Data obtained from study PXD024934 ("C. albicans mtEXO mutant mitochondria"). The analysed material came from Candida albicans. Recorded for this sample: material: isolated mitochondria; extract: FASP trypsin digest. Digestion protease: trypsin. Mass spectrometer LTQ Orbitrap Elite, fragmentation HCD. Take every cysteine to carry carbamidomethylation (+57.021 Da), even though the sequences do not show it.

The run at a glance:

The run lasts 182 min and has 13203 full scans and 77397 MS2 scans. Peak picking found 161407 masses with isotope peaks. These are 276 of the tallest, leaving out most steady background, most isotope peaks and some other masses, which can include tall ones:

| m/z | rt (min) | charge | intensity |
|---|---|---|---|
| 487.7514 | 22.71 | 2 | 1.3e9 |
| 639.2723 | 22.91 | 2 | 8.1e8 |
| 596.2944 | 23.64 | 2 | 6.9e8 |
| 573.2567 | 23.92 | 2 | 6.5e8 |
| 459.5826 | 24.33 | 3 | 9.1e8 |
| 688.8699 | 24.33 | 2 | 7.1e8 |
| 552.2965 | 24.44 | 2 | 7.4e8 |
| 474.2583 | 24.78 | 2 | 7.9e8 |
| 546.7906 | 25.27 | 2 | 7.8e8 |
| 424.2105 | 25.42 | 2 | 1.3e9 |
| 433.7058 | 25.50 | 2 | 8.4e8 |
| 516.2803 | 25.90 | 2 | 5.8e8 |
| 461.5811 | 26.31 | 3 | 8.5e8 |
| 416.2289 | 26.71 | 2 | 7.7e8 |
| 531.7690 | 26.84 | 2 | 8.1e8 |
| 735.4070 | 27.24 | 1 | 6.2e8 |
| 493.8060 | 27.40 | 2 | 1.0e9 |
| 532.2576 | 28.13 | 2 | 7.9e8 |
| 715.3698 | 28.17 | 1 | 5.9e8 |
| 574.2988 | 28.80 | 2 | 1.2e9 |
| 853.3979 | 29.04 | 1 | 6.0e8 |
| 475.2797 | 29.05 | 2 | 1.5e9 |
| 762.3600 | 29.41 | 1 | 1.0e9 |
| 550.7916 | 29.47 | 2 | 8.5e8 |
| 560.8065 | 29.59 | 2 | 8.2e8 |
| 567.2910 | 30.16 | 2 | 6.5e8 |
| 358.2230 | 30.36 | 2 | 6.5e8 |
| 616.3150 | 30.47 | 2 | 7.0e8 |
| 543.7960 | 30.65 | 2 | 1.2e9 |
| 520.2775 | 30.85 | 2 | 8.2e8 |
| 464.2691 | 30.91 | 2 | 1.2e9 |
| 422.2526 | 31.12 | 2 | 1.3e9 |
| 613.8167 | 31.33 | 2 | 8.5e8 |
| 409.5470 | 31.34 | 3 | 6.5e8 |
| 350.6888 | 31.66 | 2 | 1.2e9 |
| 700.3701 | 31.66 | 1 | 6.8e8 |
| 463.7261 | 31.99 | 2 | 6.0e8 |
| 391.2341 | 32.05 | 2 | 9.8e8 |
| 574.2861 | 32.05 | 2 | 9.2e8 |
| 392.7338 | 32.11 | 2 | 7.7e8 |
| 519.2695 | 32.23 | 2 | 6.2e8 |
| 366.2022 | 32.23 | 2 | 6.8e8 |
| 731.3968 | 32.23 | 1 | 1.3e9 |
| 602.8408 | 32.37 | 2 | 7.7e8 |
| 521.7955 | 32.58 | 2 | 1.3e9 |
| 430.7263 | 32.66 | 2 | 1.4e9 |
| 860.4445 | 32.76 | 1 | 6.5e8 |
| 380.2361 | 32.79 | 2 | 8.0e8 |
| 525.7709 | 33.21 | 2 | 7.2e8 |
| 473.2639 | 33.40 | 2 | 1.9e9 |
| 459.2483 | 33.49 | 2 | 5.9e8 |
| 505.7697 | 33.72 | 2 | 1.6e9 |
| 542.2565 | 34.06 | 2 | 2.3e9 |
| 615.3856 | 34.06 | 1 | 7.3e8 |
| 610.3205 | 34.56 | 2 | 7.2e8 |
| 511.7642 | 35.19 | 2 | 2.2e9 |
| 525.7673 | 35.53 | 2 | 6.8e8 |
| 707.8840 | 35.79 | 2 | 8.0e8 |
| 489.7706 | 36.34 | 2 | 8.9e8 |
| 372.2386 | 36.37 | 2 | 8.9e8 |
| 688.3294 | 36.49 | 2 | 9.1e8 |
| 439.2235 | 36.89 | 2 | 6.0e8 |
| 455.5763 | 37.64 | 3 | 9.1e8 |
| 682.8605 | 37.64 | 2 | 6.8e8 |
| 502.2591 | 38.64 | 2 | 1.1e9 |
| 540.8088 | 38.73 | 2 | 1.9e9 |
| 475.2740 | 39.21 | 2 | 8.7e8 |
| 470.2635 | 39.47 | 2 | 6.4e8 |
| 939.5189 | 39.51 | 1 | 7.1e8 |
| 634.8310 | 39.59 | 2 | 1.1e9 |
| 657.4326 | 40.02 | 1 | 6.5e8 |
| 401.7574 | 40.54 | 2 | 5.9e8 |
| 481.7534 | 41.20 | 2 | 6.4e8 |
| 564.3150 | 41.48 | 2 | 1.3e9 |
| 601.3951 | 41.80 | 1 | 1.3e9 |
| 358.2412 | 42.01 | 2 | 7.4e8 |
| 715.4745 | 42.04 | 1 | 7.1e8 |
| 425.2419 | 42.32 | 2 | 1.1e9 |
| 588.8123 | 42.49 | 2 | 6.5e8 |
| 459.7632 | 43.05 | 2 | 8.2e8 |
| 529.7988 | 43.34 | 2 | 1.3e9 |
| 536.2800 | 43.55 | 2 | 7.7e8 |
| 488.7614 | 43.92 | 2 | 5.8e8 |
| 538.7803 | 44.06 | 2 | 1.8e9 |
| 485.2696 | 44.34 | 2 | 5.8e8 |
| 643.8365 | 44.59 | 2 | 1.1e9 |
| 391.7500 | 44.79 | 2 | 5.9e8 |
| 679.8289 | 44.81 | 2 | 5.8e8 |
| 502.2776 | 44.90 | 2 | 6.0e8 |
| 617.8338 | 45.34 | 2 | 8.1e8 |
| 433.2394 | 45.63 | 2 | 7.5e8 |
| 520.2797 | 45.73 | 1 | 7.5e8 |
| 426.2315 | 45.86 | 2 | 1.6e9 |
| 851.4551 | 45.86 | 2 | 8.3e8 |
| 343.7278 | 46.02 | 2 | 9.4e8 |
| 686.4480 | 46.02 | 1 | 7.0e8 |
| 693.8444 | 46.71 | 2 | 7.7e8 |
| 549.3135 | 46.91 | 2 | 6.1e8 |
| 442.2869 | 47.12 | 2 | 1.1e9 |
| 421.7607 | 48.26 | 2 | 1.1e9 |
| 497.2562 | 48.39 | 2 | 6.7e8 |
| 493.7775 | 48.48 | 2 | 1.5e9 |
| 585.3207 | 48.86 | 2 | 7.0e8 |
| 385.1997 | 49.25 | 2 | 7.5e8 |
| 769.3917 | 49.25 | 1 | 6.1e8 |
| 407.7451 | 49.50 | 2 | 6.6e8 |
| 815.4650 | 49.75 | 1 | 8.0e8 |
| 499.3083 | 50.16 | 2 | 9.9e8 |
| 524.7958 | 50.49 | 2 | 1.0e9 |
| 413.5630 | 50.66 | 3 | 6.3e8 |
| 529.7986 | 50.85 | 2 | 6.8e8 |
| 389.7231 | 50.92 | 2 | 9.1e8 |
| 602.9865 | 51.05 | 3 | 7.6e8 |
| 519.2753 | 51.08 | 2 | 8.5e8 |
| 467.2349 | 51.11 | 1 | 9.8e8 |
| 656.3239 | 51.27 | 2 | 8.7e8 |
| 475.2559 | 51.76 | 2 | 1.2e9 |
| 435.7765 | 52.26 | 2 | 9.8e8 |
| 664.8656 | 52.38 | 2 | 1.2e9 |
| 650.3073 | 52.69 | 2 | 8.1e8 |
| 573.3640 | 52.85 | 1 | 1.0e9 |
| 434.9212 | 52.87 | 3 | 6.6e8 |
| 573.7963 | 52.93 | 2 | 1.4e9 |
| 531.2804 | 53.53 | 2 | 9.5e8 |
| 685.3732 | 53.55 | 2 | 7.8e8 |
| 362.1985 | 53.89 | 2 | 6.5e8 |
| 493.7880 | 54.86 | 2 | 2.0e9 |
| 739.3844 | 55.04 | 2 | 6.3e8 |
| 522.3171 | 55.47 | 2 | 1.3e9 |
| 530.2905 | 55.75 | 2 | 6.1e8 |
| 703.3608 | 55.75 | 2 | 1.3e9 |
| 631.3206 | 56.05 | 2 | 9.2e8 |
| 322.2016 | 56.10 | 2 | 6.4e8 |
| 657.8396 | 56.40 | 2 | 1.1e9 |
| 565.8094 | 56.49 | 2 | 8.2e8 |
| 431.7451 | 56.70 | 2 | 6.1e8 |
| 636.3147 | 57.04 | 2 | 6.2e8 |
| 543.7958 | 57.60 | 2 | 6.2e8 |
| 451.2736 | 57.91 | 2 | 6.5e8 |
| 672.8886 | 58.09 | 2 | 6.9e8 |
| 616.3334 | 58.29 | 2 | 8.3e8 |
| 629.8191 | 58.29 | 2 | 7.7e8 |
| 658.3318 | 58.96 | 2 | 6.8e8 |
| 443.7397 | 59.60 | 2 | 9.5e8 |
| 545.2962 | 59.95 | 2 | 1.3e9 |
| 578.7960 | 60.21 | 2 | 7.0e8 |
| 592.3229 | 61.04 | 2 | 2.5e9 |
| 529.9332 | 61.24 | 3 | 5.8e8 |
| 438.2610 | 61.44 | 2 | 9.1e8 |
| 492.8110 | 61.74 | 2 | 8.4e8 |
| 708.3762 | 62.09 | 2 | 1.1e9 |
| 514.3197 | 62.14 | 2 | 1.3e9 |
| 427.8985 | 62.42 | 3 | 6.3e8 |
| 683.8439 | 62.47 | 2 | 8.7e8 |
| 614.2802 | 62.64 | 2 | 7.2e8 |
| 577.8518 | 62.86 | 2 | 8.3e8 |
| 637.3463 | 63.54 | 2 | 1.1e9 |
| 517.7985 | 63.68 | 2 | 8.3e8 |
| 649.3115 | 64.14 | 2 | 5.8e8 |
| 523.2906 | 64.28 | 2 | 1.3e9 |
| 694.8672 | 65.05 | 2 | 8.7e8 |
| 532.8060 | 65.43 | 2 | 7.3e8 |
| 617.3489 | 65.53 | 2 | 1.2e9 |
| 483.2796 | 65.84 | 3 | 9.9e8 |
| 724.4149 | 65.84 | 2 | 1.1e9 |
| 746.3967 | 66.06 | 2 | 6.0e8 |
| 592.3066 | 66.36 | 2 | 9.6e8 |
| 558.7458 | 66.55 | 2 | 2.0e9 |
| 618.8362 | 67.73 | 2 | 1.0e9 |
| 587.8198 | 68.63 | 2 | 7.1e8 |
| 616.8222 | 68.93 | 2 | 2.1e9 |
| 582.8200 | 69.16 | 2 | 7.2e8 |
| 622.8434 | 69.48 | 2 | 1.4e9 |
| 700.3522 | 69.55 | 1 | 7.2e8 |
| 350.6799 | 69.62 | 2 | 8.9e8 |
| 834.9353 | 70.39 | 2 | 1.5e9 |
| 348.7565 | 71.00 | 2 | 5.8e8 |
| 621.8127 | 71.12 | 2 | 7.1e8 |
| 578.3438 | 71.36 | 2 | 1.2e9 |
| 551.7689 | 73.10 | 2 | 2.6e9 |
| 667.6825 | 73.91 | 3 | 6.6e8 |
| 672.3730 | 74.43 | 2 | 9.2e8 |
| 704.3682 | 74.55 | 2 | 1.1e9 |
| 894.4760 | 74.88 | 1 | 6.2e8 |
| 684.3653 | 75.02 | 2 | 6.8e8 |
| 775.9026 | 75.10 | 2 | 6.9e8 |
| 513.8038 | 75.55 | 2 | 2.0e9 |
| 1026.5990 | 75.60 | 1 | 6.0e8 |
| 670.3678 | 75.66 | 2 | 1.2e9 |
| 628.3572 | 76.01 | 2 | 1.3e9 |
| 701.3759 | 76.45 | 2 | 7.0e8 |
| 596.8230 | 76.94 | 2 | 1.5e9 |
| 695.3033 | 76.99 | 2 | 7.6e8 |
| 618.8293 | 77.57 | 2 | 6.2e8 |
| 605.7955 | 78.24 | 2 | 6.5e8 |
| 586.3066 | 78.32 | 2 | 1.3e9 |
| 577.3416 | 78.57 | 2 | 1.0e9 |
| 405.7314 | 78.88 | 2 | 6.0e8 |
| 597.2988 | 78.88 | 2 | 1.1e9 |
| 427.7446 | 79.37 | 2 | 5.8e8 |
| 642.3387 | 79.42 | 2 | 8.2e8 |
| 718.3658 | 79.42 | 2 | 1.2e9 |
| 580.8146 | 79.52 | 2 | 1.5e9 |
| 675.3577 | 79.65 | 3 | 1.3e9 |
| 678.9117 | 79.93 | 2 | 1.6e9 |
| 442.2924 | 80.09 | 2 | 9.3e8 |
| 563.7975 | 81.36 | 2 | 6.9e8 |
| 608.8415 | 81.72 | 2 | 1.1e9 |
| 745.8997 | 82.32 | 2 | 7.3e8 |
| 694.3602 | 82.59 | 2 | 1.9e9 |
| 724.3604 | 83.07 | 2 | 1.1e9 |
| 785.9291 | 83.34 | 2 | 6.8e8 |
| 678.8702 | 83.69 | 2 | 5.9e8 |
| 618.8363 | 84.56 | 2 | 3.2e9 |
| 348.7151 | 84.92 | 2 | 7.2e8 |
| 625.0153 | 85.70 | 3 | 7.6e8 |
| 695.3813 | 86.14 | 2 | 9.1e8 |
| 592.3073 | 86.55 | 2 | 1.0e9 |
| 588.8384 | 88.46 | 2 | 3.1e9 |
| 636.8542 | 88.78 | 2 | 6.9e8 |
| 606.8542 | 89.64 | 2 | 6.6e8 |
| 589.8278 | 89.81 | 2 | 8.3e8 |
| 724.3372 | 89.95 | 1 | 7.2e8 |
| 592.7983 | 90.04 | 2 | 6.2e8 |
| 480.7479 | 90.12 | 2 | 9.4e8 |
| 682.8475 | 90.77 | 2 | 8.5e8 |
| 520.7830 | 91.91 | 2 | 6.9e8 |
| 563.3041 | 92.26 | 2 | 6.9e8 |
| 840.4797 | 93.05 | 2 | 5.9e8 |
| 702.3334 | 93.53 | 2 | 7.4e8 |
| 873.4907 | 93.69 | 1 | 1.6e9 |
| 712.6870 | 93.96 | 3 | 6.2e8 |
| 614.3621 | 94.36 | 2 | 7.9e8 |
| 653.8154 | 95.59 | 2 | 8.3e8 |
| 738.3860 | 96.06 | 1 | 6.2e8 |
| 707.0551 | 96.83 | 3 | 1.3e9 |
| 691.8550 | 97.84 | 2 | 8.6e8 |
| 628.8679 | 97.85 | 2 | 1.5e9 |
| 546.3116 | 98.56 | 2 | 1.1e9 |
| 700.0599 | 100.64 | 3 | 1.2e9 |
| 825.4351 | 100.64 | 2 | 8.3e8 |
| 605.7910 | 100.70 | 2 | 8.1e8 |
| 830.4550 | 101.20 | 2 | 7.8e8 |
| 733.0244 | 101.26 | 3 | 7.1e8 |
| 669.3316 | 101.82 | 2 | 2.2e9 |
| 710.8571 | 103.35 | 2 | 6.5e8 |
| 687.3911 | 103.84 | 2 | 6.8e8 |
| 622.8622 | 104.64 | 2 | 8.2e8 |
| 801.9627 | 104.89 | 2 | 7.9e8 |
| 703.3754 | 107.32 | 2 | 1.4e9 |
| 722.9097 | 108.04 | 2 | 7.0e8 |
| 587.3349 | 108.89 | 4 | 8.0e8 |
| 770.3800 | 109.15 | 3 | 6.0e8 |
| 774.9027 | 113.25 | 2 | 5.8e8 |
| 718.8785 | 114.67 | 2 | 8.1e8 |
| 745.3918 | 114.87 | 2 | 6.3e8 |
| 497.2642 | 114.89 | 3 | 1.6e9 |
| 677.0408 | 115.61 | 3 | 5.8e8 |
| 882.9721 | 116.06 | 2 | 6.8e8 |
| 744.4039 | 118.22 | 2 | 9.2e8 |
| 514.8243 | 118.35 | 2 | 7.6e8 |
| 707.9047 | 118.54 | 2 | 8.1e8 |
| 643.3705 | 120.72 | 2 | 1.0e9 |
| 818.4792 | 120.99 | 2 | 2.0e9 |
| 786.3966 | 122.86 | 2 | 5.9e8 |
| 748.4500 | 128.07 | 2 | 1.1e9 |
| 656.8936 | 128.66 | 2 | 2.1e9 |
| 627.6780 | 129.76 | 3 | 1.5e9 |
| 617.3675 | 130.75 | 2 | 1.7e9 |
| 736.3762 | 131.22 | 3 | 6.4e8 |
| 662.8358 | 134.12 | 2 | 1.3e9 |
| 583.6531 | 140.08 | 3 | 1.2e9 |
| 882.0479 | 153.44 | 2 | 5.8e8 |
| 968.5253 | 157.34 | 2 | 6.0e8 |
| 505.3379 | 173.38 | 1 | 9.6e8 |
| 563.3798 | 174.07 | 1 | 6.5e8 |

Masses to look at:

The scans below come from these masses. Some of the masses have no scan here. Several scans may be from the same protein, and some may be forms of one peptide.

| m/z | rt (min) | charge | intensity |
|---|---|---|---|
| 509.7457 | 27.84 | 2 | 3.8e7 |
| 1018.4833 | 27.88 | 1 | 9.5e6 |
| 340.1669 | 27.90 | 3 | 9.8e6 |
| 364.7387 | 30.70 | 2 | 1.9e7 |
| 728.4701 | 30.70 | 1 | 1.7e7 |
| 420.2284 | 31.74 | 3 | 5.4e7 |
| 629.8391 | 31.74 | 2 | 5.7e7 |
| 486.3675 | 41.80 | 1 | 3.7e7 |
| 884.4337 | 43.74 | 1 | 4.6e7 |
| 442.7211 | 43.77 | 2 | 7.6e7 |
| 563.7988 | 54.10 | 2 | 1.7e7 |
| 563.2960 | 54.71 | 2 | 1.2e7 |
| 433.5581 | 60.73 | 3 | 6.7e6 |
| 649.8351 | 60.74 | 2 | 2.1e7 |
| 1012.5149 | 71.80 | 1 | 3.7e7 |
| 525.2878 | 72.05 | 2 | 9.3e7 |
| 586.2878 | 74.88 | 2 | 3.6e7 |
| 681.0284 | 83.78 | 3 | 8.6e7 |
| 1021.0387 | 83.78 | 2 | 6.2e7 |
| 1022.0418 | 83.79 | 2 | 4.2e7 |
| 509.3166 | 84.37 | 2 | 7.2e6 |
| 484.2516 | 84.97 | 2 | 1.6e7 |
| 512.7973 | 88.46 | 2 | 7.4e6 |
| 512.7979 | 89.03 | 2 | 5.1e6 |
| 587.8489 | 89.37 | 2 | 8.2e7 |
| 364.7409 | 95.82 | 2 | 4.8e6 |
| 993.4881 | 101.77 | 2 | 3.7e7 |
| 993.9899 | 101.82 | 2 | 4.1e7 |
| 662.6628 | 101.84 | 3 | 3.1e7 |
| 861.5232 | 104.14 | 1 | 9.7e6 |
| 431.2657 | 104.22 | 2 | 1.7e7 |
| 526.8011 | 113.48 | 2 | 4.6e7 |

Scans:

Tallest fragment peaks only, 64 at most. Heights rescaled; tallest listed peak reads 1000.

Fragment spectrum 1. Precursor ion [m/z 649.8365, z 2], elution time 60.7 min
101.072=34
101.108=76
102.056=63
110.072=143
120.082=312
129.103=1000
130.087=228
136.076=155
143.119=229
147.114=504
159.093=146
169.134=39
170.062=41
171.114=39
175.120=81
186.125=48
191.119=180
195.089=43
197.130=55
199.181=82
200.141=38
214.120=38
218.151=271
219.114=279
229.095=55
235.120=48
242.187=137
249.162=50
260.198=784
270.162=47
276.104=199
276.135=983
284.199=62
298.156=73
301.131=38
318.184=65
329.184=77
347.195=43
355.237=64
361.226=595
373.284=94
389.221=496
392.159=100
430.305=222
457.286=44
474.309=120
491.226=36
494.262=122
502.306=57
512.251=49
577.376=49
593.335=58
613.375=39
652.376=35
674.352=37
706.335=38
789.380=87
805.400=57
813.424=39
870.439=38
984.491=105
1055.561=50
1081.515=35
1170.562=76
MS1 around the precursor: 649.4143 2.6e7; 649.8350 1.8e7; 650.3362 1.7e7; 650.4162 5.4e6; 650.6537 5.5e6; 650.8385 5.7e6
Interpreted peaks:
  147.114 y1 +K
  218.151 y2 +A
  347.195 y3 +E
  494.262 y4 +F
  593.335 y5 +V
  870.439 y7 +NY
  984.491 y8 +N
  1170.562 y9 +W
  706.335 b5
  805.400 b6 +V
  1081.515 b8 +FE
  129.103 y1-H2O
  130.087 y1-NH3
  200.141 y2-H2O
  329.184 y3-H2O
  298.156 b2-NH3
  101.108 a1
  392.159 NNY internal
  491.226 NNYV internal
  102.056 Imm-E
  120.082 Imm-F
  136.076 Imm-Y
  159.093 Imm-W
Sequences that fit:
* KWNNYVFEAK (prob. 0.99)

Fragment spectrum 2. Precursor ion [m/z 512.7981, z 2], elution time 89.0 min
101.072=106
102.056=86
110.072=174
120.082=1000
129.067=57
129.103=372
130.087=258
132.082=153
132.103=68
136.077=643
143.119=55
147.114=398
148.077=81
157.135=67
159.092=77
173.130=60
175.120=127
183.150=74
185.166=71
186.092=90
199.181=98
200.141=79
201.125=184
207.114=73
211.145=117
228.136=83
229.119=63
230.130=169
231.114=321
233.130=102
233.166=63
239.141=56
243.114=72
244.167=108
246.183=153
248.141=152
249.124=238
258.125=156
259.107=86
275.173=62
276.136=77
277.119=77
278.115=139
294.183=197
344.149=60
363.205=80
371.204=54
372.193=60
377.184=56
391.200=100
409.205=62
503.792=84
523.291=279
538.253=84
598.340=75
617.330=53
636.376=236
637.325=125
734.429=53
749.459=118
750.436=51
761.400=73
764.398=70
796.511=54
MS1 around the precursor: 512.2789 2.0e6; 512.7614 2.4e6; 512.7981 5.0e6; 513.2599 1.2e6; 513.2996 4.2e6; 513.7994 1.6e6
Interpreted peaks:
  147.114 y1 +K
  246.183 y2 +V
  523.291 y5 +GGY
  636.376 y6 +L
  749.459 y7 +I
  276.136 b2 +QF
  129.103 y1-H2O
  130.087 y1-NH3
  258.125 b2-H2O
  259.107 b2-NH3
  372.193 b3-NH3
  598.340 b6-H2O
  761.400 b7-H2O
  101.072 a1
  248.141 a2
  503.792 prec-H2O++
  228.136 LGG internal
  278.115 GGY internal
  377.184 GGYV internal
  391.200 LGGY internal
  120.082 Imm-F
  136.077 Imm-Y
Sequences that fit:
* QFILGGYVK (prob. 0.99)

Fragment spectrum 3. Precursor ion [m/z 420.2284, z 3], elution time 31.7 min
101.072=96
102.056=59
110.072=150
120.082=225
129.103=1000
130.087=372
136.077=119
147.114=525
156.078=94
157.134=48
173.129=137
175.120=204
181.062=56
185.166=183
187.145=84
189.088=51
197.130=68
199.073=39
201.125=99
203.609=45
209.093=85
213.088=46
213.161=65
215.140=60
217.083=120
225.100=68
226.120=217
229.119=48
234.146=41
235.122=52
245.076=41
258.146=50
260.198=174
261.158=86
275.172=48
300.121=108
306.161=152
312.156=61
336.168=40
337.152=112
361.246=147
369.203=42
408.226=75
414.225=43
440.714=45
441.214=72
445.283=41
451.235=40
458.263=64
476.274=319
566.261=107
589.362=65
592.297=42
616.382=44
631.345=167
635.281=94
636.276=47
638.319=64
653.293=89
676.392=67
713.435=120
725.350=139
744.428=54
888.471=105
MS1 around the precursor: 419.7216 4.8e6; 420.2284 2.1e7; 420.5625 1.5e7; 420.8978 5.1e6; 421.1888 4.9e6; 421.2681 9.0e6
Interpreted peaks:
  147.114 y1 +K
  260.198 y2 +L
  361.246 y3 +T
  476.274 y4 +D
  589.362 y5 +L
  676.392 y6 +S
  888.471 y8 +PD
  129.103 y1-H2O
  130.087 y1-NH3
  458.263 y4-H2O
  225.100 b2-H2O
  451.235 b4-NH3
  226.120 b4-NH3++
  566.261 b5-NH3
  653.293 b6-NH3
  440.714 b8-H2O++
  101.072 a1
  414.225 prec-H2O+++
  300.121 PDS internal
Sequences that fit:
* QNKPDSLDTLK (prob. 0.99)

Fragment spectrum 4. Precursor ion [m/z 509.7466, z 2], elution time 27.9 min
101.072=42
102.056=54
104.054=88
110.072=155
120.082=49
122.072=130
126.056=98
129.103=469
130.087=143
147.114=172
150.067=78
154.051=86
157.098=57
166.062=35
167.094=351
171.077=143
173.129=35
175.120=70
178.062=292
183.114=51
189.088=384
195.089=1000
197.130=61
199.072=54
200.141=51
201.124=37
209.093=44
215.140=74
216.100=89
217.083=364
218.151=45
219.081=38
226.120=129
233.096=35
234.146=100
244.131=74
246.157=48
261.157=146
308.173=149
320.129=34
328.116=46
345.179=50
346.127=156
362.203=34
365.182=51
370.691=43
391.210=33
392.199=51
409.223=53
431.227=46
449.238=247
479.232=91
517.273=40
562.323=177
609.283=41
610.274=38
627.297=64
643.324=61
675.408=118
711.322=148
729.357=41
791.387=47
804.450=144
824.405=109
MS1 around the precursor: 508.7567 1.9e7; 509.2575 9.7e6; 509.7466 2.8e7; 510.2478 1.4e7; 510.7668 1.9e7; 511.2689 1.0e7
Interpreted peaks:
  147.114 y1 +K
  261.157 y2 +N
  392.199 y3 +M
  479.232 y4 +S
  610.274 y5 +M
  711.322 y6 +T
  824.405 y7 +I
  195.089 b2 +GH
  308.173 b3 +I
  409.223 b4 +T
  627.297 b6 +MS
  129.103 y1-H2O
  130.087 y1-NH3
  244.131 y2-NH3
  391.210 b4-H2O
  609.283 b6-H2O
  167.094 a2
  320.129 TMS internal
  104.054 Imm-M
  110.072 Imm-H
Sequences that fit:
* GHITMSMNK (prob. 0.99)

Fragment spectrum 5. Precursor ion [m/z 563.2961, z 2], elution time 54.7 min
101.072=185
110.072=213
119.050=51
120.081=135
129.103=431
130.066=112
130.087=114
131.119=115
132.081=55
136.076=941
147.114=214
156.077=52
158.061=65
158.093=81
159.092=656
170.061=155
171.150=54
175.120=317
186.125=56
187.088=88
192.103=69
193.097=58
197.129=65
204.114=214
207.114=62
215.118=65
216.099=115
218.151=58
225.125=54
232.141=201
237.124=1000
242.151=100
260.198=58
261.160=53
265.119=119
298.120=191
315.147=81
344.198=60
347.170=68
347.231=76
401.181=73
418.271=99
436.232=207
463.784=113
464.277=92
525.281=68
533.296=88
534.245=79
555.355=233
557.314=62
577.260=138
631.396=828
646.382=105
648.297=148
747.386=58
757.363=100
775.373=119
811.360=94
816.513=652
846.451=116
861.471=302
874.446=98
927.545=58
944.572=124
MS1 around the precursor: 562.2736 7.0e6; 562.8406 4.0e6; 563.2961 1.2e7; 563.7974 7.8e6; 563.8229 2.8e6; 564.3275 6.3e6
Interpreted peaks:
  147.114 y1 +K
  260.198 y2 +L
  347.231 y3 +S
  418.271 y4 +A
  533.296 y5 +D
  646.382 y6 +L
  861.471 y8 +SQ
  265.119 b2 +TY
  129.103 y1-H2O
  130.087 y1-NH3
  237.124 a2
  101.072 Imm-Q
  136.076 Imm-Y
Sequences that fit:
* TYSQLDASLK (prob. 0.99)

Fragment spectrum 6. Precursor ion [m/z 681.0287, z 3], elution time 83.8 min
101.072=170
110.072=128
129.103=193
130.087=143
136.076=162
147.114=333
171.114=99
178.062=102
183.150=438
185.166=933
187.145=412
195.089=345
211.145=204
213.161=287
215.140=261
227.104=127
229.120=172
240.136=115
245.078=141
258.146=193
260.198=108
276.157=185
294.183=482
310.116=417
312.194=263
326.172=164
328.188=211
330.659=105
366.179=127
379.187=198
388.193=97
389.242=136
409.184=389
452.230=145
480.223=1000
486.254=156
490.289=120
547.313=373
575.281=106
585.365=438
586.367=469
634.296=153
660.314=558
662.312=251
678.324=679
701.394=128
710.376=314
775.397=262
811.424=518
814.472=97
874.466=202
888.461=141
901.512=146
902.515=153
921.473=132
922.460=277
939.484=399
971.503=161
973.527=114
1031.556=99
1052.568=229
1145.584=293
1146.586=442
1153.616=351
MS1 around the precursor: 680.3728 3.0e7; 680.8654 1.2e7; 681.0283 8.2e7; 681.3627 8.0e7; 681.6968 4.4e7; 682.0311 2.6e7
Interpreted peaks:
  147.114 y1 +K
  276.157 y2 +E
  389.242 y3 +L
  490.289 y4 +T
  547.313 y5 +G
  710.376 y6 +Y
  811.424 y7 +T
  939.484 y8 +Q
  1052.568 y9 +L
  1153.616 y10 +T
  195.089 b2 +GH
  310.116 b3 +D
  409.184 b4 +V
  480.223 b5 +A
  678.324 b7 +PT
  388.193 b8++ +P
  888.461 b9 +I
  129.103 y1-H2O
  130.087 y1-NH3
  258.146 y2-H2O
  921.473 y8-H2O
  922.460 y8-NH3
  660.314 b7-H2O
  330.659 b7-H2O++
  379.187 b8-H2O++
  971.503 b10-H2O
  486.254 b10-H2O++
  874.466 b17-H2O++
  452.230 a5
  171.114 VA internal
  183.150 PI-CO internal
  187.145 IT-CO internal
  211.145 PI internal
  215.140 IT internal
  294.183 TPI-H2O internal
  312.194 TPI internal
  101.072 Imm-Q
  110.072 Imm-H
  136.076 Imm-Y
Sequences that fit:
* GHDVAPTPITLQTYGTLEK (prob. 0.99)

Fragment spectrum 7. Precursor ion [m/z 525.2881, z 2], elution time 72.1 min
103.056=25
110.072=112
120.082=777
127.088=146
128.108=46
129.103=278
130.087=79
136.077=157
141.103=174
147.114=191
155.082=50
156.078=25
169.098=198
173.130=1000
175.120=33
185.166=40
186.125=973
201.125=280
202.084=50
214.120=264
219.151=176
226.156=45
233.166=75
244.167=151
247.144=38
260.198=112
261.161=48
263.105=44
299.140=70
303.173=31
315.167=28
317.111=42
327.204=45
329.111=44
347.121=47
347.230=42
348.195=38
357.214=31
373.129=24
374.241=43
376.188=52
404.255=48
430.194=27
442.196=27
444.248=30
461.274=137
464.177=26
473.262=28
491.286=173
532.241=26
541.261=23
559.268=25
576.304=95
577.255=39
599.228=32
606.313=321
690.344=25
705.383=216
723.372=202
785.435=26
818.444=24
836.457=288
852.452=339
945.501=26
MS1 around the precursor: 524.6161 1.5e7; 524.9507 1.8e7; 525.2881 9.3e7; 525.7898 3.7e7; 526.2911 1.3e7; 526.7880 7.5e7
Interpreted peaks:
  147.114 y1 +K
  260.198 y2 +L
  374.241 y3 +N
  461.274 y4 +S
  576.304 y5 +D
  723.372 y6 +F
  836.457 y7 +L
  214.120 b2 +NV
  327.204 b3 +L
  129.103 y1-H2O
  130.087 y1-NH3
  357.214 y3-NH3
  444.248 y4-NH3
  818.444 y7-H2O
  186.125 a2
  315.167 SNL internal
  317.111 DSN internal
  376.188 LFD internal
  430.194 DSNL internal
  464.177 FDSN internal
  120.082 Imm-F
Sequences that fit:
* NVLFDSNLK (prob. 0.99)

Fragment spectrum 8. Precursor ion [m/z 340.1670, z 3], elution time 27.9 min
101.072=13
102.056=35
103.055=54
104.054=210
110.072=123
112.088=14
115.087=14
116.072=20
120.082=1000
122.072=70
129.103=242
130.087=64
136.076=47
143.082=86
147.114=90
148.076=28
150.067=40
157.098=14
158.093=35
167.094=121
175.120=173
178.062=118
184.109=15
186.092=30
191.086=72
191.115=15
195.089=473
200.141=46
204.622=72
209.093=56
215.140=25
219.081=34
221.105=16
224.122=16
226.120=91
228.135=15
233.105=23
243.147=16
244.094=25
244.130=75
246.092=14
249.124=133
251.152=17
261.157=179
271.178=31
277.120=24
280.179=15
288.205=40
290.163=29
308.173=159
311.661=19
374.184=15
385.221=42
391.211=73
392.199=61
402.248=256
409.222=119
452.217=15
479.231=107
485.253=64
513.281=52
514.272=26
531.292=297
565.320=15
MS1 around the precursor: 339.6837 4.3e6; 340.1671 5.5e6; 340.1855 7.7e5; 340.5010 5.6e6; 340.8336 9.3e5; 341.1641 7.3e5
The same neutral mass as scan 4, in a different charge state and at about the same time. The peaks in common include that scan's b2, b3, b4, y1, y2, y3 and y4.
Interpreted peaks:
  147.114 y1 +K
  261.157 y2 +N
  392.199 y3 +M
  479.231 y4 +S
  195.089 b2 +GH
  308.173 b3 +I
  409.222 b4 +T
  129.103 y1-H2O
  130.087 y1-NH3
  243.147 y2-H2O
  244.130 y2-NH3
  290.163 b3-H2O
  391.211 b4-H2O
  167.094 a2
  280.179 a3
  104.054 Imm-M
  110.072 Imm-H
Sequences that fit:
* GHITMSMNK (prob. 0.99)

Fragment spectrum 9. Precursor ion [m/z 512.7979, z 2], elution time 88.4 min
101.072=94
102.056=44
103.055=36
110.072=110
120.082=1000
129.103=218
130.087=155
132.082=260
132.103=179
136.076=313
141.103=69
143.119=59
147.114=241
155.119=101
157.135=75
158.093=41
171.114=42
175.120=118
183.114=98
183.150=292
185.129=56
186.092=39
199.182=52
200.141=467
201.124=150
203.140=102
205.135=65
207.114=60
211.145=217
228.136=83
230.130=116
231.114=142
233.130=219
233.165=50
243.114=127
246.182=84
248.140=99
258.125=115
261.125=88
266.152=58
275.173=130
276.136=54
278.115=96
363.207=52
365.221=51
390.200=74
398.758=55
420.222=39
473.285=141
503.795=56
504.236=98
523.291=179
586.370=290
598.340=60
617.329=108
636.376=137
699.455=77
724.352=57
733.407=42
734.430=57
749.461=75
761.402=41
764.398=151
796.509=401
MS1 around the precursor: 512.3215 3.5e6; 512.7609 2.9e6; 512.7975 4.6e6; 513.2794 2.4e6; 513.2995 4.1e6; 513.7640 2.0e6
Same precursor as scan 2. Recurring here: scan 2's b2, y1, y2, y5, y6 and y7.
Interpreted peaks:
  147.114 y1 +K
  246.182 y2 +V
  523.291 y5 +GGY
  636.376 y6 +L
  749.461 y7 +I
  276.136 b2 +QF
  129.103 y1-H2O
  130.087 y1-NH3
  258.125 b2-H2O
  598.340 b6-H2O
  761.402 b7-H2O
  101.072 a1
  248.140 a2
  503.795 prec-H2O++
  278.115 GGY internal
  120.082 Imm-F
  136.076 Imm-Y
Sequences that fit:
* QFILGGYVK (prob. 0.99)
Probably co-isolated: NIPIIGIGAR/2 at m/z 512.32, with y1 175.120, b2 228.136, y5 473.285, y6 586.370, y7 699.455, y8 796.509

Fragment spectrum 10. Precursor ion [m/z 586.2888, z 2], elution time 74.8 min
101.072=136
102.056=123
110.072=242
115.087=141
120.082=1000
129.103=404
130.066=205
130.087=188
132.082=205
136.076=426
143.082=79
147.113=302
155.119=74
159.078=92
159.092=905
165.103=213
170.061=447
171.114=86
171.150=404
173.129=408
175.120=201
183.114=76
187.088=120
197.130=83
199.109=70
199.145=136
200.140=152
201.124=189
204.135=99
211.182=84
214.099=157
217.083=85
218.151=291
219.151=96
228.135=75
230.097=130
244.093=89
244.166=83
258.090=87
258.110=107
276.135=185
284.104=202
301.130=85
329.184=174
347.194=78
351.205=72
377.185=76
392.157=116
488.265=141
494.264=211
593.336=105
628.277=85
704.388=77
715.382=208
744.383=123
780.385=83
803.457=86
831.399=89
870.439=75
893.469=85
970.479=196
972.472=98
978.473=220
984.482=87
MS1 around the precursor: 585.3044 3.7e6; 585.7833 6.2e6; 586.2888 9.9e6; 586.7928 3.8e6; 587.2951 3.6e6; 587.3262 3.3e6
Interpreted peaks:
  147.113 y1 +K
  218.151 y2 +A
  347.194 y3 +E
  494.264 y4 +F
  593.336 y5 +V
  870.439 y7 +NY
  984.482 y8 +N
  301.130 b2 +WN
  129.103 y1-H2O
  130.087 y1-NH3
  200.140 y2-H2O
  201.124 y2-NH3
  329.184 y3-H2O
  284.104 b2-NH3
  377.185 NYV internal
  392.157 NNY internal
  102.056 Imm-E
  120.082 Imm-F
  136.076 Imm-Y
  159.092 Imm-W
Sequences that fit:
* WNNYVFEAK selected as M+1 (prob. 0.99)

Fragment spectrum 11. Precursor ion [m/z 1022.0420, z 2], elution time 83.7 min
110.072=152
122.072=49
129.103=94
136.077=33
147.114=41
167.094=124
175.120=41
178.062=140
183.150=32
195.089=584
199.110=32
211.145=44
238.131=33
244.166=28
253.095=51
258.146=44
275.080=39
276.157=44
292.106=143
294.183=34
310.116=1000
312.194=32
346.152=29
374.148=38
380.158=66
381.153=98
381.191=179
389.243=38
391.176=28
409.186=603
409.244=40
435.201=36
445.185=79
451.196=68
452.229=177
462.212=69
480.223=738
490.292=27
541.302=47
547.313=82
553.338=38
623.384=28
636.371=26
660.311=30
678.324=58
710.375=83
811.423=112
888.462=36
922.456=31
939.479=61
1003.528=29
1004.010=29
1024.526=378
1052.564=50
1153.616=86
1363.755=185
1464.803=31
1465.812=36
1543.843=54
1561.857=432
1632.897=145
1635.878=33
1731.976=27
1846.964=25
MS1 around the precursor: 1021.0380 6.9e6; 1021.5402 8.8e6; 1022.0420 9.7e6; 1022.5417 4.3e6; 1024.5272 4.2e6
Interpreted peaks:
  147.114 y1 +K
  276.157 y2 +E
  389.243 y3 +L
  490.292 y4 +T
  547.313 y5 +G
  710.375 y6 +Y
  811.423 y7 +T
  939.479 y8 +Q
  1052.564 y9 +L
  1153.616 y10 +T
  1363.755 y12 +PI
  1464.803 y13 +T
  1561.857 y14 +P
  1632.897 y15 +A
  1731.976 y16 +V
  195.089 b2 +GH
  310.116 b3 +D
  409.186 b4 +V
  480.223 b5 +A
  678.324 b7 +PT
  888.462 b9 +PI
  129.103 y1-H2O
  258.146 y2-H2O
  922.456 y8-NH3
  1543.843 y14-H2O
  292.106 b3-H2O
  391.176 b4-H2O
  462.212 b5-H2O
  660.311 b7-H2O
  167.094 a2
  381.191 a4
  452.229 a5
  183.150 PI-CO internal
  199.110 PT internal
  211.145 PI internal
  253.095 HD internal
  294.183 TPI-H2O internal
  312.194 TPI internal
  409.244 PTPI internal
  553.338 PITLQ internal
  623.384 PTPITL internal
  110.072 Imm-H
  136.077 Imm-Y
  1465.812 y13 iso1
Sequences that fit:
* GHDVAPTPITLQTYGTLEK selected as M+2 (prob. 0.99)

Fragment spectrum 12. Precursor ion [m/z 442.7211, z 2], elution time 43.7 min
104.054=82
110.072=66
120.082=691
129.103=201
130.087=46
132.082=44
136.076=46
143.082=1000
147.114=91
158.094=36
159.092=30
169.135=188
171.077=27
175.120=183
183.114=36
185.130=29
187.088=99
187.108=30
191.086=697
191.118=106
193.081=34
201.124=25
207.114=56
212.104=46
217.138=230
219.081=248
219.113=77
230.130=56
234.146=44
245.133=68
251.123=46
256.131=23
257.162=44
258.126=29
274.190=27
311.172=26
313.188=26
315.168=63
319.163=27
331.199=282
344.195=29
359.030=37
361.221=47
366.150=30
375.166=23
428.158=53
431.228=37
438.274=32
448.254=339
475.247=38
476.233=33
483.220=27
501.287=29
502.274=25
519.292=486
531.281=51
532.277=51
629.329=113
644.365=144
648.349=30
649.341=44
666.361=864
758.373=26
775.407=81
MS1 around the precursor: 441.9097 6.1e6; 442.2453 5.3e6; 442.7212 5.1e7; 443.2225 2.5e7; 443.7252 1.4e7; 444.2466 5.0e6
Interpreted peaks:
  175.120 y1 +R
  274.190 y2 +V
  361.221 y3 +S
  448.254 y4 +S
  519.292 y5 +A
  666.361 y6 +F
  219.081 b2 +SM
  366.150 b3 +F
  158.094 y1-NH3
  257.162 y2-NH3
  344.195 y3-NH3
  431.228 y4-NH3
  648.349 y6-H2O
  649.341 y6-NH3
  191.086 a2
  187.108 SV internal
  191.118 FA-CO internal
  219.113 FA internal
  104.054 Imm-M
  120.082 Imm-F
Sequences that fit:
* SMFASSVR (prob. 0.99)

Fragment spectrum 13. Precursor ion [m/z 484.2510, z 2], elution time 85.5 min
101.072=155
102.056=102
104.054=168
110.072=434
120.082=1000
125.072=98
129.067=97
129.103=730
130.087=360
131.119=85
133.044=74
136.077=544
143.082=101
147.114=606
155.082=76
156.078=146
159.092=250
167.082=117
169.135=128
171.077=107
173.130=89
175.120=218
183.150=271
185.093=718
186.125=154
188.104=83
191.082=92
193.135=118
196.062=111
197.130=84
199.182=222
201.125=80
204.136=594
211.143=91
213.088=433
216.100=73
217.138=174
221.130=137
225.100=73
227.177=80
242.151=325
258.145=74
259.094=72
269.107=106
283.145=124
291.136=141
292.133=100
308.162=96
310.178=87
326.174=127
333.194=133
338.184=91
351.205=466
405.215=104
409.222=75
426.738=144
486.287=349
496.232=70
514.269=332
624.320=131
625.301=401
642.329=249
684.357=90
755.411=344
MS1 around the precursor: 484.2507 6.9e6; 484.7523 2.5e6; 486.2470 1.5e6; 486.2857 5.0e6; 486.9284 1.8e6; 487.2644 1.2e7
Interpreted peaks:
  147.114 y1 +K
  204.136 y2 +G
  351.205 y3 +F
  514.269 y4 +Y
  642.329 y5 +Q
  755.411 y6 +L
  426.738 y7++ +P
  213.088 b2 +DP
  326.174 b3 +L
  129.103 y1-H2O
  130.087 y1-NH3
  186.125 y2-H2O
  333.194 y3-H2O
  625.301 y5-NH3
  308.162 b3-H2O
  185.093 a2
  242.151 LQ internal
  292.133 QY internal
  405.215 LQY internal
  101.072 Imm-Q
  120.082 Imm-F
  136.077 Imm-Y
Sequences that fit:
* DPLQYFGK (prob. 0.99)

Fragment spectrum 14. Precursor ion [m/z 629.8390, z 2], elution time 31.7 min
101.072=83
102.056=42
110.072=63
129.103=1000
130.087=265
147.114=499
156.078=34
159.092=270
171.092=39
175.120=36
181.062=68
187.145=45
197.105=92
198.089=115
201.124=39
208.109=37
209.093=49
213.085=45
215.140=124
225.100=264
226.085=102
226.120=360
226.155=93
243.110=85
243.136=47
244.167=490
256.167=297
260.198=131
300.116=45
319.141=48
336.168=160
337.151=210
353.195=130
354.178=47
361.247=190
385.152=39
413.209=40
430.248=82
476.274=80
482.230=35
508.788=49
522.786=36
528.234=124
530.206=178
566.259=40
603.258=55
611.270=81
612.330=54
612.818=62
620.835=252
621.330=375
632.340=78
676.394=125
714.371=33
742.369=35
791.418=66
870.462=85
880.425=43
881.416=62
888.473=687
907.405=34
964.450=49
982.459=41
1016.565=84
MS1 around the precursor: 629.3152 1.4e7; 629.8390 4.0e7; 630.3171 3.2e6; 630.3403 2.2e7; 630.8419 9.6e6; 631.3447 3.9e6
The same neutral mass as scan 3, in a different charge state and at about the same time. The peaks in common include scan 3's y1, y2, y3, y4, y6 and y8.
Interpreted peaks:
  147.114 y1 +K
  260.198 y2 +L
  361.247 y3 +T
  476.274 y4 +D
  676.394 y6 +SL
  791.418 y7 +D
  888.473 y8 +P
  1016.565 y9 +K
  508.788 y9++
  243.110 b2 +QN
  129.103 y1-H2O
  130.087 y1-NH3
  870.462 y8-H2O
  225.100 b2-H2O
  226.085 b2-NH3
  353.195 b3-H2O
  354.178 b3-NH3
  566.259 b5-NH3
  880.425 b8-H2O
  982.459 b9-NH3
  101.072 a1
  620.835 prec-H2O++
  621.330 prec-NH3++
  187.145 TL-CO internal
  201.124 SL internal
  215.140 TL internal
  226.155 KP internal
  528.234 PDSLD internal
Sequences that fit:
* QNKPDSLDTLK (prob. 0.99)

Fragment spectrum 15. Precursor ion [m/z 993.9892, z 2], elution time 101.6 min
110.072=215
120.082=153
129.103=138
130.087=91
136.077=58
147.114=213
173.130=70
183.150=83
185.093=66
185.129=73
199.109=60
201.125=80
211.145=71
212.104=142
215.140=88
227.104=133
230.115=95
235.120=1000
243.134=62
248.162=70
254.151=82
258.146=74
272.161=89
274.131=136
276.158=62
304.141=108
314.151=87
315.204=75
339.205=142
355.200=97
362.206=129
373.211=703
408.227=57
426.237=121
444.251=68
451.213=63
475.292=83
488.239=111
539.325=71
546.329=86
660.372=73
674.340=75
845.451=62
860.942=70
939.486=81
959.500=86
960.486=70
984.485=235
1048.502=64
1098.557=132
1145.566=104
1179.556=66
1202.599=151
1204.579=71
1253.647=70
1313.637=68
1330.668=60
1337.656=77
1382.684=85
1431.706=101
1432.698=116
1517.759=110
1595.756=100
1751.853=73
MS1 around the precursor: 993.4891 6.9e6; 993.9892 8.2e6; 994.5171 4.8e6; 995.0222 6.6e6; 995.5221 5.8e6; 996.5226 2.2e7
Interpreted peaks:
  147.114 y1 +K
  276.158 y2 +E
  373.211 y3 +P
  488.239 y4 +D
  674.340 y6 +SV
  1179.556 y11
  1517.759 y14 +PLQ
  1751.853 y16 +SF
  235.120 b2 +HP
  129.103 y1-H2O
  130.087 y1-NH3
  258.146 y2-H2O
  355.200 y3-H2O
  304.141 b3-H2O
  451.213 b4-H2O
  1595.756 b15-H2O
  984.485 prec-H2O++
  183.150 PL-CO internal
  185.093 PS internal
  199.109 PE-CO internal
  211.145 PL internal
  227.104 PE internal
  339.205 PLQ internal
  426.237 PLQS internal
  110.072 Imm-H
  120.082 Imm-F
Sequences that fit:
* HPSFPLQSGDVFSVDPEK selected as M+1 (prob. 0.90)

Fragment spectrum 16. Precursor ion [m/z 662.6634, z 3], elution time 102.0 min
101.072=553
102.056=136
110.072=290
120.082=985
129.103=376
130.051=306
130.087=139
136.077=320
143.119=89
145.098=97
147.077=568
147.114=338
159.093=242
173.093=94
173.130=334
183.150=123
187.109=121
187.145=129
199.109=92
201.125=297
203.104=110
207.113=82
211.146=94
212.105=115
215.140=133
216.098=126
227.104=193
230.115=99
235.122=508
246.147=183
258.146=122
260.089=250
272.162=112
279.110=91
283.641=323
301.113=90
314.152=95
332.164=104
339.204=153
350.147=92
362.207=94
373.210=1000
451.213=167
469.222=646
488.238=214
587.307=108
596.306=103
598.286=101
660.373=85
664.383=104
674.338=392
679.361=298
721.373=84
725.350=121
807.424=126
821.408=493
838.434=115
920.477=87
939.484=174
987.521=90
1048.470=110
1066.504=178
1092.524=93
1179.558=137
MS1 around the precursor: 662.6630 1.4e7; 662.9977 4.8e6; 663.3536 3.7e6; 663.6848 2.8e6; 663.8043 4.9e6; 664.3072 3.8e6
Interpreted peaks:
  147.114 y1 +K
  373.210 y3 +PE
  187.109 y3++
  488.238 y4 +D
  587.307 y5 +V
  674.338 y6 +S
  821.408 y7 +F
  920.477 y8 +V
  1092.524 y10 +GD
  1179.558 y11 +S
  235.122 b2 +HP
  469.222 b4 +SF
  283.641 b5++ +P
  679.361 b6 +L
  807.424 b7 +Q
  1066.504 b10 +SGD
  129.103 y1-H2O
  130.087 y1-NH3
  258.146 y2-H2O
  451.213 b4-H2O
  183.150 PL-CO internal
  199.109 PE-CO internal
  211.146 PL internal
  216.098 QS internal
  227.104 PE internal
  260.089 SGD internal
  314.152 PSF-H2O internal
  332.164 PSF internal
  339.204 PLQ internal
  598.286 PLQSGD internal
  101.072 Imm-Q
  102.056 Imm-E
  110.072 Imm-H
  120.082 Imm-F
Sequences that fit:
* HPSFPLQSGDVFSVDPEK (prob. 0.99)

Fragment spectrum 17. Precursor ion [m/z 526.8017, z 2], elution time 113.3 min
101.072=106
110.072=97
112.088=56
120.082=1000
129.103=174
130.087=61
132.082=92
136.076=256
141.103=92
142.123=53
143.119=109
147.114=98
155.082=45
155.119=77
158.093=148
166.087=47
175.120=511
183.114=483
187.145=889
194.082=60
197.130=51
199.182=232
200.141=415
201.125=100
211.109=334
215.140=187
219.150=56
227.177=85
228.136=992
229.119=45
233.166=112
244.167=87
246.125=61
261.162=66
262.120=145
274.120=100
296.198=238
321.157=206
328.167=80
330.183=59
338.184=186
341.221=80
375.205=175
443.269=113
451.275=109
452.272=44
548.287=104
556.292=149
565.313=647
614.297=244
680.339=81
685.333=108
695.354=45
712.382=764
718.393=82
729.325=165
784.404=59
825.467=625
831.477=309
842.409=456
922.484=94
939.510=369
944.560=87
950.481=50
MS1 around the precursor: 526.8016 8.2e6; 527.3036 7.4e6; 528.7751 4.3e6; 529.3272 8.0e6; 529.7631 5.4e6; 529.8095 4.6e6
Interpreted peaks:
  175.120 y1 +R
  338.184 y2 +Y
  565.313 y4 +NI
  712.382 y5 +F
  825.467 y6 +L
  939.510 y7 +N
  228.136 b2 +LN
  341.221 b3 +L
  158.093 y1-NH3
  321.157 y2-NH3
  548.287 y4-NH3
  695.354 y5-NH3
  922.484 y7-NH3
  211.109 b2-NH3
  200.141 a2
  233.166 LF-CO internal
  261.162 LF internal
  262.120 FN internal
  375.205 NLF internal
  112.088 Imm-R-NH3
  120.082 Imm-F
  136.076 Imm-Y
Sequences that fit:
* LNLFNIYR (prob. 0.99)

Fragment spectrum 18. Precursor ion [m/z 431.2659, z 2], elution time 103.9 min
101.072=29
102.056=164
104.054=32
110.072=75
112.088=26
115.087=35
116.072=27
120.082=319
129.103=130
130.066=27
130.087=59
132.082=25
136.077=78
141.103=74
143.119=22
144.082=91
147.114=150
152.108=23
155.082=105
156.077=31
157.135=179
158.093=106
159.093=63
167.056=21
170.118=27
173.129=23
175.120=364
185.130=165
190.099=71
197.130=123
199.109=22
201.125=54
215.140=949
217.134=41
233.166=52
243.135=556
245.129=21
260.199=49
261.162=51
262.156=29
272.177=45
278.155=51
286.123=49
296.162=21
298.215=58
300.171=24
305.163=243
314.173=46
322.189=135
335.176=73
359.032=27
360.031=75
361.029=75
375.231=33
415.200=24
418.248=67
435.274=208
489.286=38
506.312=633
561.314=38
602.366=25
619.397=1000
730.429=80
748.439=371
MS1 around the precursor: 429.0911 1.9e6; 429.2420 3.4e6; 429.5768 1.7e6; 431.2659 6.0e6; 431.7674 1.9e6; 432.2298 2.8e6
Interpreted peaks:
  175.120 y1 +R
  322.189 y2 +F
  435.274 y3 +L
  506.312 y4 +A
  619.397 y5 +I
  748.439 y6 +E
  243.135 b2 +LE
  158.093 y1-NH3
  305.163 y2-NH3
  418.248 y3-NH3
  489.286 y4-NH3
  602.366 y5-NH3
  730.429 y6-H2O
  215.140 a2
  157.135 IA-CO internal
  185.130 IA internal
  233.166 LF-CO internal
  261.162 LF internal
  296.162 EIA-H2O internal
  298.215 IAL internal
  314.173 EIA internal
  102.056 Imm-E
  112.088 Imm-R-NH3
  120.082 Imm-F
Sequences that fit:
* LEIALFR (prob. 0.99)

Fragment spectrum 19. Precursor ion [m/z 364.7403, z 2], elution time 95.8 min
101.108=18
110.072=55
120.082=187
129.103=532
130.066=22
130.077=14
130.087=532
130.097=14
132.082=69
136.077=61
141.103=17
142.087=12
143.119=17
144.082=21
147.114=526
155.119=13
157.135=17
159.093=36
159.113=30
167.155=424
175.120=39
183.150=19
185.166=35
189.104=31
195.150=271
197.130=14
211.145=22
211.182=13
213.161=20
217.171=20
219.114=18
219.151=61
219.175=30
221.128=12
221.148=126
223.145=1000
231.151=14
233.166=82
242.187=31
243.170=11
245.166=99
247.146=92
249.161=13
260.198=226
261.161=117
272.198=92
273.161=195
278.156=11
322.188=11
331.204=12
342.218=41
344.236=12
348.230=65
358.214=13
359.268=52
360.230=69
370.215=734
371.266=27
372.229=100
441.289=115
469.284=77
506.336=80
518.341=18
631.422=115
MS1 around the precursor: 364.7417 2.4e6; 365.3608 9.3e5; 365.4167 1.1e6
Interpreted peaks:
  147.114 y1 +K
  260.198 y2 +I
  359.268 y3 +V
  370.215 b4
  469.284 b5 +V
  129.103 y1-H2O
  130.087 y1-NH3
  242.187 y2-H2O
  243.170 y2-NH3
  342.218 a4
  441.289 a5
  101.108 Imm-K
Sequences that fit:
* VNGVVIK (prob. 0.65)

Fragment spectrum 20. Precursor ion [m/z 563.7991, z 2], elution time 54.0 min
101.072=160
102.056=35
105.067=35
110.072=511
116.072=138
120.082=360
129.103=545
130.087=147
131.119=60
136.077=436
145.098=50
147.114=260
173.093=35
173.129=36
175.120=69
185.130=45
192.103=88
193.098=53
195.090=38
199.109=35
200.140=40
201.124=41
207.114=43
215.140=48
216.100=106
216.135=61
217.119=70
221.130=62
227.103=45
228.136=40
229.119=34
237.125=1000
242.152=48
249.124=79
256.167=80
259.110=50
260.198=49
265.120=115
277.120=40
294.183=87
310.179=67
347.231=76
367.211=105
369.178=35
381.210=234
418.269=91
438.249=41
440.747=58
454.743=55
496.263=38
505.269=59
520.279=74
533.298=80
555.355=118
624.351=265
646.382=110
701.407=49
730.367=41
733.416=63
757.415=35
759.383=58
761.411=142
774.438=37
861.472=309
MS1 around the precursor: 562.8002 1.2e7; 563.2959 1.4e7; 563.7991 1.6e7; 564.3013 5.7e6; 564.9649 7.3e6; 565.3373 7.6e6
Interpreted peaks:
  147.114 y1 +K
  260.198 y2 +L
  347.231 y3 +S
  418.269 y4 +A
  533.298 y5 +D
  646.382 y6 +L
  774.438 y7 +Q
  861.472 y8 +S
  265.120 b2 +TY
  129.103 y1-H2O
  130.087 y1-NH3
  757.415 y7-NH3
  237.125 a2
  101.072 Imm-Q
  136.077 Imm-Y
Sequences that fit:
* TYSQLDASLK selected as M+1 (prob. 0.99)

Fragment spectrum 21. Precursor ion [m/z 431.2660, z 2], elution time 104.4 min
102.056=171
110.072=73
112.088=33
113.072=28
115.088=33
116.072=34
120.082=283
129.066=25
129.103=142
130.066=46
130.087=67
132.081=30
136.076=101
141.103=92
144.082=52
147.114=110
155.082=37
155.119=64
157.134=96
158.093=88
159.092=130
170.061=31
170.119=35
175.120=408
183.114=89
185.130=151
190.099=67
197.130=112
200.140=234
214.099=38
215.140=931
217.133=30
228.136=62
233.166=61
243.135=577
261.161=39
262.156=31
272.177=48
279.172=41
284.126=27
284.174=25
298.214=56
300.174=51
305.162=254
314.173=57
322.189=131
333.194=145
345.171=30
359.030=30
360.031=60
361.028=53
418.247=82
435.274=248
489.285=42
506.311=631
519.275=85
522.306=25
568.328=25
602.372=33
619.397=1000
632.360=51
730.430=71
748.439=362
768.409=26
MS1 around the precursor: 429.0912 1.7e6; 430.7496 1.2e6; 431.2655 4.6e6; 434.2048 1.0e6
The same precursor as scan 18. Shared peaks include that scan's b2, y1, y2, y3, y4, y5 and y6.
Interpreted peaks:
  175.120 y1 +R
  322.189 y2 +F
  435.274 y3 +L
  506.311 y4 +A
  619.397 y5 +I
  748.439 y6 +E
  243.135 b2 +LE
  158.093 y1-NH3
  305.162 y2-NH3
  418.247 y3-NH3
  489.285 y4-NH3
  602.372 y5-NH3
  730.430 y6-H2O
  215.140 a2
  157.134 IA-CO internal
  185.130 IA internal
  233.166 LF-CO internal
  261.161 LF internal
  298.214 IAL internal
  314.173 EIA internal
  102.056 Imm-E
  112.088 Imm-R-NH3
  120.082 Imm-F
Sequences that fit:
* LEIALFR (prob. 0.99)

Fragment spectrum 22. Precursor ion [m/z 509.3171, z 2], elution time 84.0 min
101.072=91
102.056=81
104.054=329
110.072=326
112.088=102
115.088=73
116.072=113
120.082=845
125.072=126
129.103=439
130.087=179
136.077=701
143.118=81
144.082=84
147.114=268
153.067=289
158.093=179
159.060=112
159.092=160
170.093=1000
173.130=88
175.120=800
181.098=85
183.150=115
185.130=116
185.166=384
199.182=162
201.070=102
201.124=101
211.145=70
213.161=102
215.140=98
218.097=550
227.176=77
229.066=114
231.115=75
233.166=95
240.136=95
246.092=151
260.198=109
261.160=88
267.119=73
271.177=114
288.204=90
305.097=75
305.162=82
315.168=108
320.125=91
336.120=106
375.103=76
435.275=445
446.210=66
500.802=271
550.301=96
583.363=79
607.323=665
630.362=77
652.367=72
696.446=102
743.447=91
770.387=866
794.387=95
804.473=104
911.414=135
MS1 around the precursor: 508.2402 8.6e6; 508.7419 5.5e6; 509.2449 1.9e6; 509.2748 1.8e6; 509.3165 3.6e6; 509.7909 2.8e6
Interpreted peaks:
  175.120 y1 +R
  435.275 y3 +LF
  583.363 b5
  696.446 b6 +L
  158.093 y1-NH3
  305.162 y2-NH3
  500.802 prec-NH3++
  102.056 Imm-E
  112.088 Imm-R-NH3
  120.082 Imm-F
Sequences that fit:
* RLEIALFR (prob. 0.90)

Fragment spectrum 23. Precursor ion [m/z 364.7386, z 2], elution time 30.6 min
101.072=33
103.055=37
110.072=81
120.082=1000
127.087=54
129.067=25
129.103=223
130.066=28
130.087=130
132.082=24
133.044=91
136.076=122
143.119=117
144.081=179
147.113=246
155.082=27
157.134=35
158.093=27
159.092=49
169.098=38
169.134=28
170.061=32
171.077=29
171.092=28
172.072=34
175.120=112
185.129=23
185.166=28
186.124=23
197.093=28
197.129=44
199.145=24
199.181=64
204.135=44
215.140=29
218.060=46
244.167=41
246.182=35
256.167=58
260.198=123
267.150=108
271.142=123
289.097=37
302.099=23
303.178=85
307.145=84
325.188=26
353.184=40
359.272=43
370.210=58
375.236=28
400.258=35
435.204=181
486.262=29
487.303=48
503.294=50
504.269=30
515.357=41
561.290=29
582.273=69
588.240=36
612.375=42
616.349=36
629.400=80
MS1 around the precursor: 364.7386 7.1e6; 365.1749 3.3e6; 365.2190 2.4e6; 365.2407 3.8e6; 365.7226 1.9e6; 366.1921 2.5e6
Interpreted peaks:
  147.113 y1 +K
  260.198 y2 +I
  515.357 y5 +GVV
  629.400 y6 +N
  271.142 b3 +VNG
  370.210 b4 +V
  129.103 y1-H2O
  130.087 y1-NH3
  612.375 y6-NH3
  197.093 b2-NH3
  353.184 b4-NH3
  186.124 a2
  256.167 GVV internal
Sequences that fit:
* VNGVVIK (prob. 0.99)

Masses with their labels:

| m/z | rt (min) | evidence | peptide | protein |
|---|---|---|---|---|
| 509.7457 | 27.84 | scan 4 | GHITMSMNK | Small ribosomal subunit protein uS4m (Q5A6Q6) |
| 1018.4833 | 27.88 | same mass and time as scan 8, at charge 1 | GHITMSMNK | Small ribosomal subunit protein uS4m (Q5A6Q6) |
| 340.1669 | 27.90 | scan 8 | GHITMSMNK | Small ribosomal subunit protein uS4m (Q5A6Q6) |
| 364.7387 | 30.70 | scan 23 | VNGVVIK | Small ribosomal subunit protein uS4m (Q5A6Q6) |
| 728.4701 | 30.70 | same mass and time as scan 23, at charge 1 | VNGVVIK | Small ribosomal subunit protein uS4m (Q5A6Q6) |
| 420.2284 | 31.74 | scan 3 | QNKPDSLDTLK | Small ribosomal subunit protein uS4m (Q5A6Q6) |
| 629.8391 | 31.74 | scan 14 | QNKPDSLDTLK | Small ribosomal subunit protein uS4m (Q5A6Q6) |
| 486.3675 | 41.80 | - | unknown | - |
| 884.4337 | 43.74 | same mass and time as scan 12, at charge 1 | SMFASSVR | Small ribosomal subunit protein uS4m (Q5A6Q6) |
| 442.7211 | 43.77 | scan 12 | SMFASSVR | Small ribosomal subunit protein uS4m (Q5A6Q6) |
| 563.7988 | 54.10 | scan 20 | TYSQLDASLK selected as M+1 | Small ribosomal subunit protein uS4m (Q5A6Q6) |
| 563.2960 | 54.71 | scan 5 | TYSQLDASLK | Small ribosomal subunit protein uS4m (Q5A6Q6) |
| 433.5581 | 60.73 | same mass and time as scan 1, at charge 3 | KWNNYVFEAK | Small ribosomal subunit protein uS4m (Q5A6Q6) |
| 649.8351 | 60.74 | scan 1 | KWNNYVFEAK | Small ribosomal subunit protein uS4m (Q5A6Q6) |
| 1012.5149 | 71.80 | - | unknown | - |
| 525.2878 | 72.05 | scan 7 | NVLFDSNLK | Small ribosomal subunit protein uS4m (Q5A6Q6) |
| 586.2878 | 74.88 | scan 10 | WNNYVFEAK selected as M+1 | Small ribosomal subunit protein uS4m (Q5A6Q6) |
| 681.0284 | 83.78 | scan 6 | GHDVAPTPITLQTYGTLEK | Small ribosomal subunit protein uS4m (Q5A6Q6) |
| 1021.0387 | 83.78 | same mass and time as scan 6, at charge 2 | GHDVAPTPITLQTYGTLEK | Small ribosomal subunit protein uS4m (Q5A6Q6) |
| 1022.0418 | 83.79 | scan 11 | GHDVAPTPITLQTYGTLEK selected as M+2 | Small ribosomal subunit protein uS4m (Q5A6Q6) |
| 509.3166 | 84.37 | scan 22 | RLEIALFR | Small ribosomal subunit protein uS4m (Q5A6Q6) |
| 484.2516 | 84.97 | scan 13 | DPLQYFGK | Small ribosomal subunit protein uS4m (Q5A6Q6) |
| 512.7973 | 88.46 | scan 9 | QFILGGYVK | Small ribosomal subunit protein uS4m (Q5A6Q6) |
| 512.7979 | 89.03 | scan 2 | QFILGGYVK | Small ribosomal subunit protein uS4m (Q5A6Q6) |
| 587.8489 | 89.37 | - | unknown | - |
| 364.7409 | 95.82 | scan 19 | VNGVVIK (uncertain) | Small ribosomal subunit protein uS4m (Q5A6Q6), if the peptide is right |
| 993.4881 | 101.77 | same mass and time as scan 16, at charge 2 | HPSFPLQSGDVFSVDPEK | Small ribosomal subunit protein uS4m (Q5A6Q6) |
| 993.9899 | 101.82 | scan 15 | HPSFPLQSGDVFSVDPEK selected as M+1 | Small ribosomal subunit protein uS4m (Q5A6Q6) |
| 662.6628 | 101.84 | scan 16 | HPSFPLQSGDVFSVDPEK | Small ribosomal subunit protein uS4m (Q5A6Q6) |
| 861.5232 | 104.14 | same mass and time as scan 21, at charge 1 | LEIALFR | Small ribosomal subunit protein uS4m (Q5A6Q6) |
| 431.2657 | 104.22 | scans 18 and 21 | LEIALFR | Small ribosomal subunit protein uS4m (Q5A6Q6) |
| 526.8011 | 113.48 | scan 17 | LNLFNIYR | Small ribosomal subunit protein uS4m (Q5A6Q6) |

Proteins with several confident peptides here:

- Scans 1, 2, 3, 4, 5, 6, 7, 8, 9, 10, 11, 12, 13, 14, 15, 16, 17, 18, 20, 21, 22 and 23: 15 peptides of Small ribosomal subunit protein uS4m (CAALFM_CR04140WA, Q5A6Q6). These scans cover residues 14-30, 32-39, 67-120, 124-157, 182-191 and 202-212 of its 461 residues. Scan 19 may belong here too.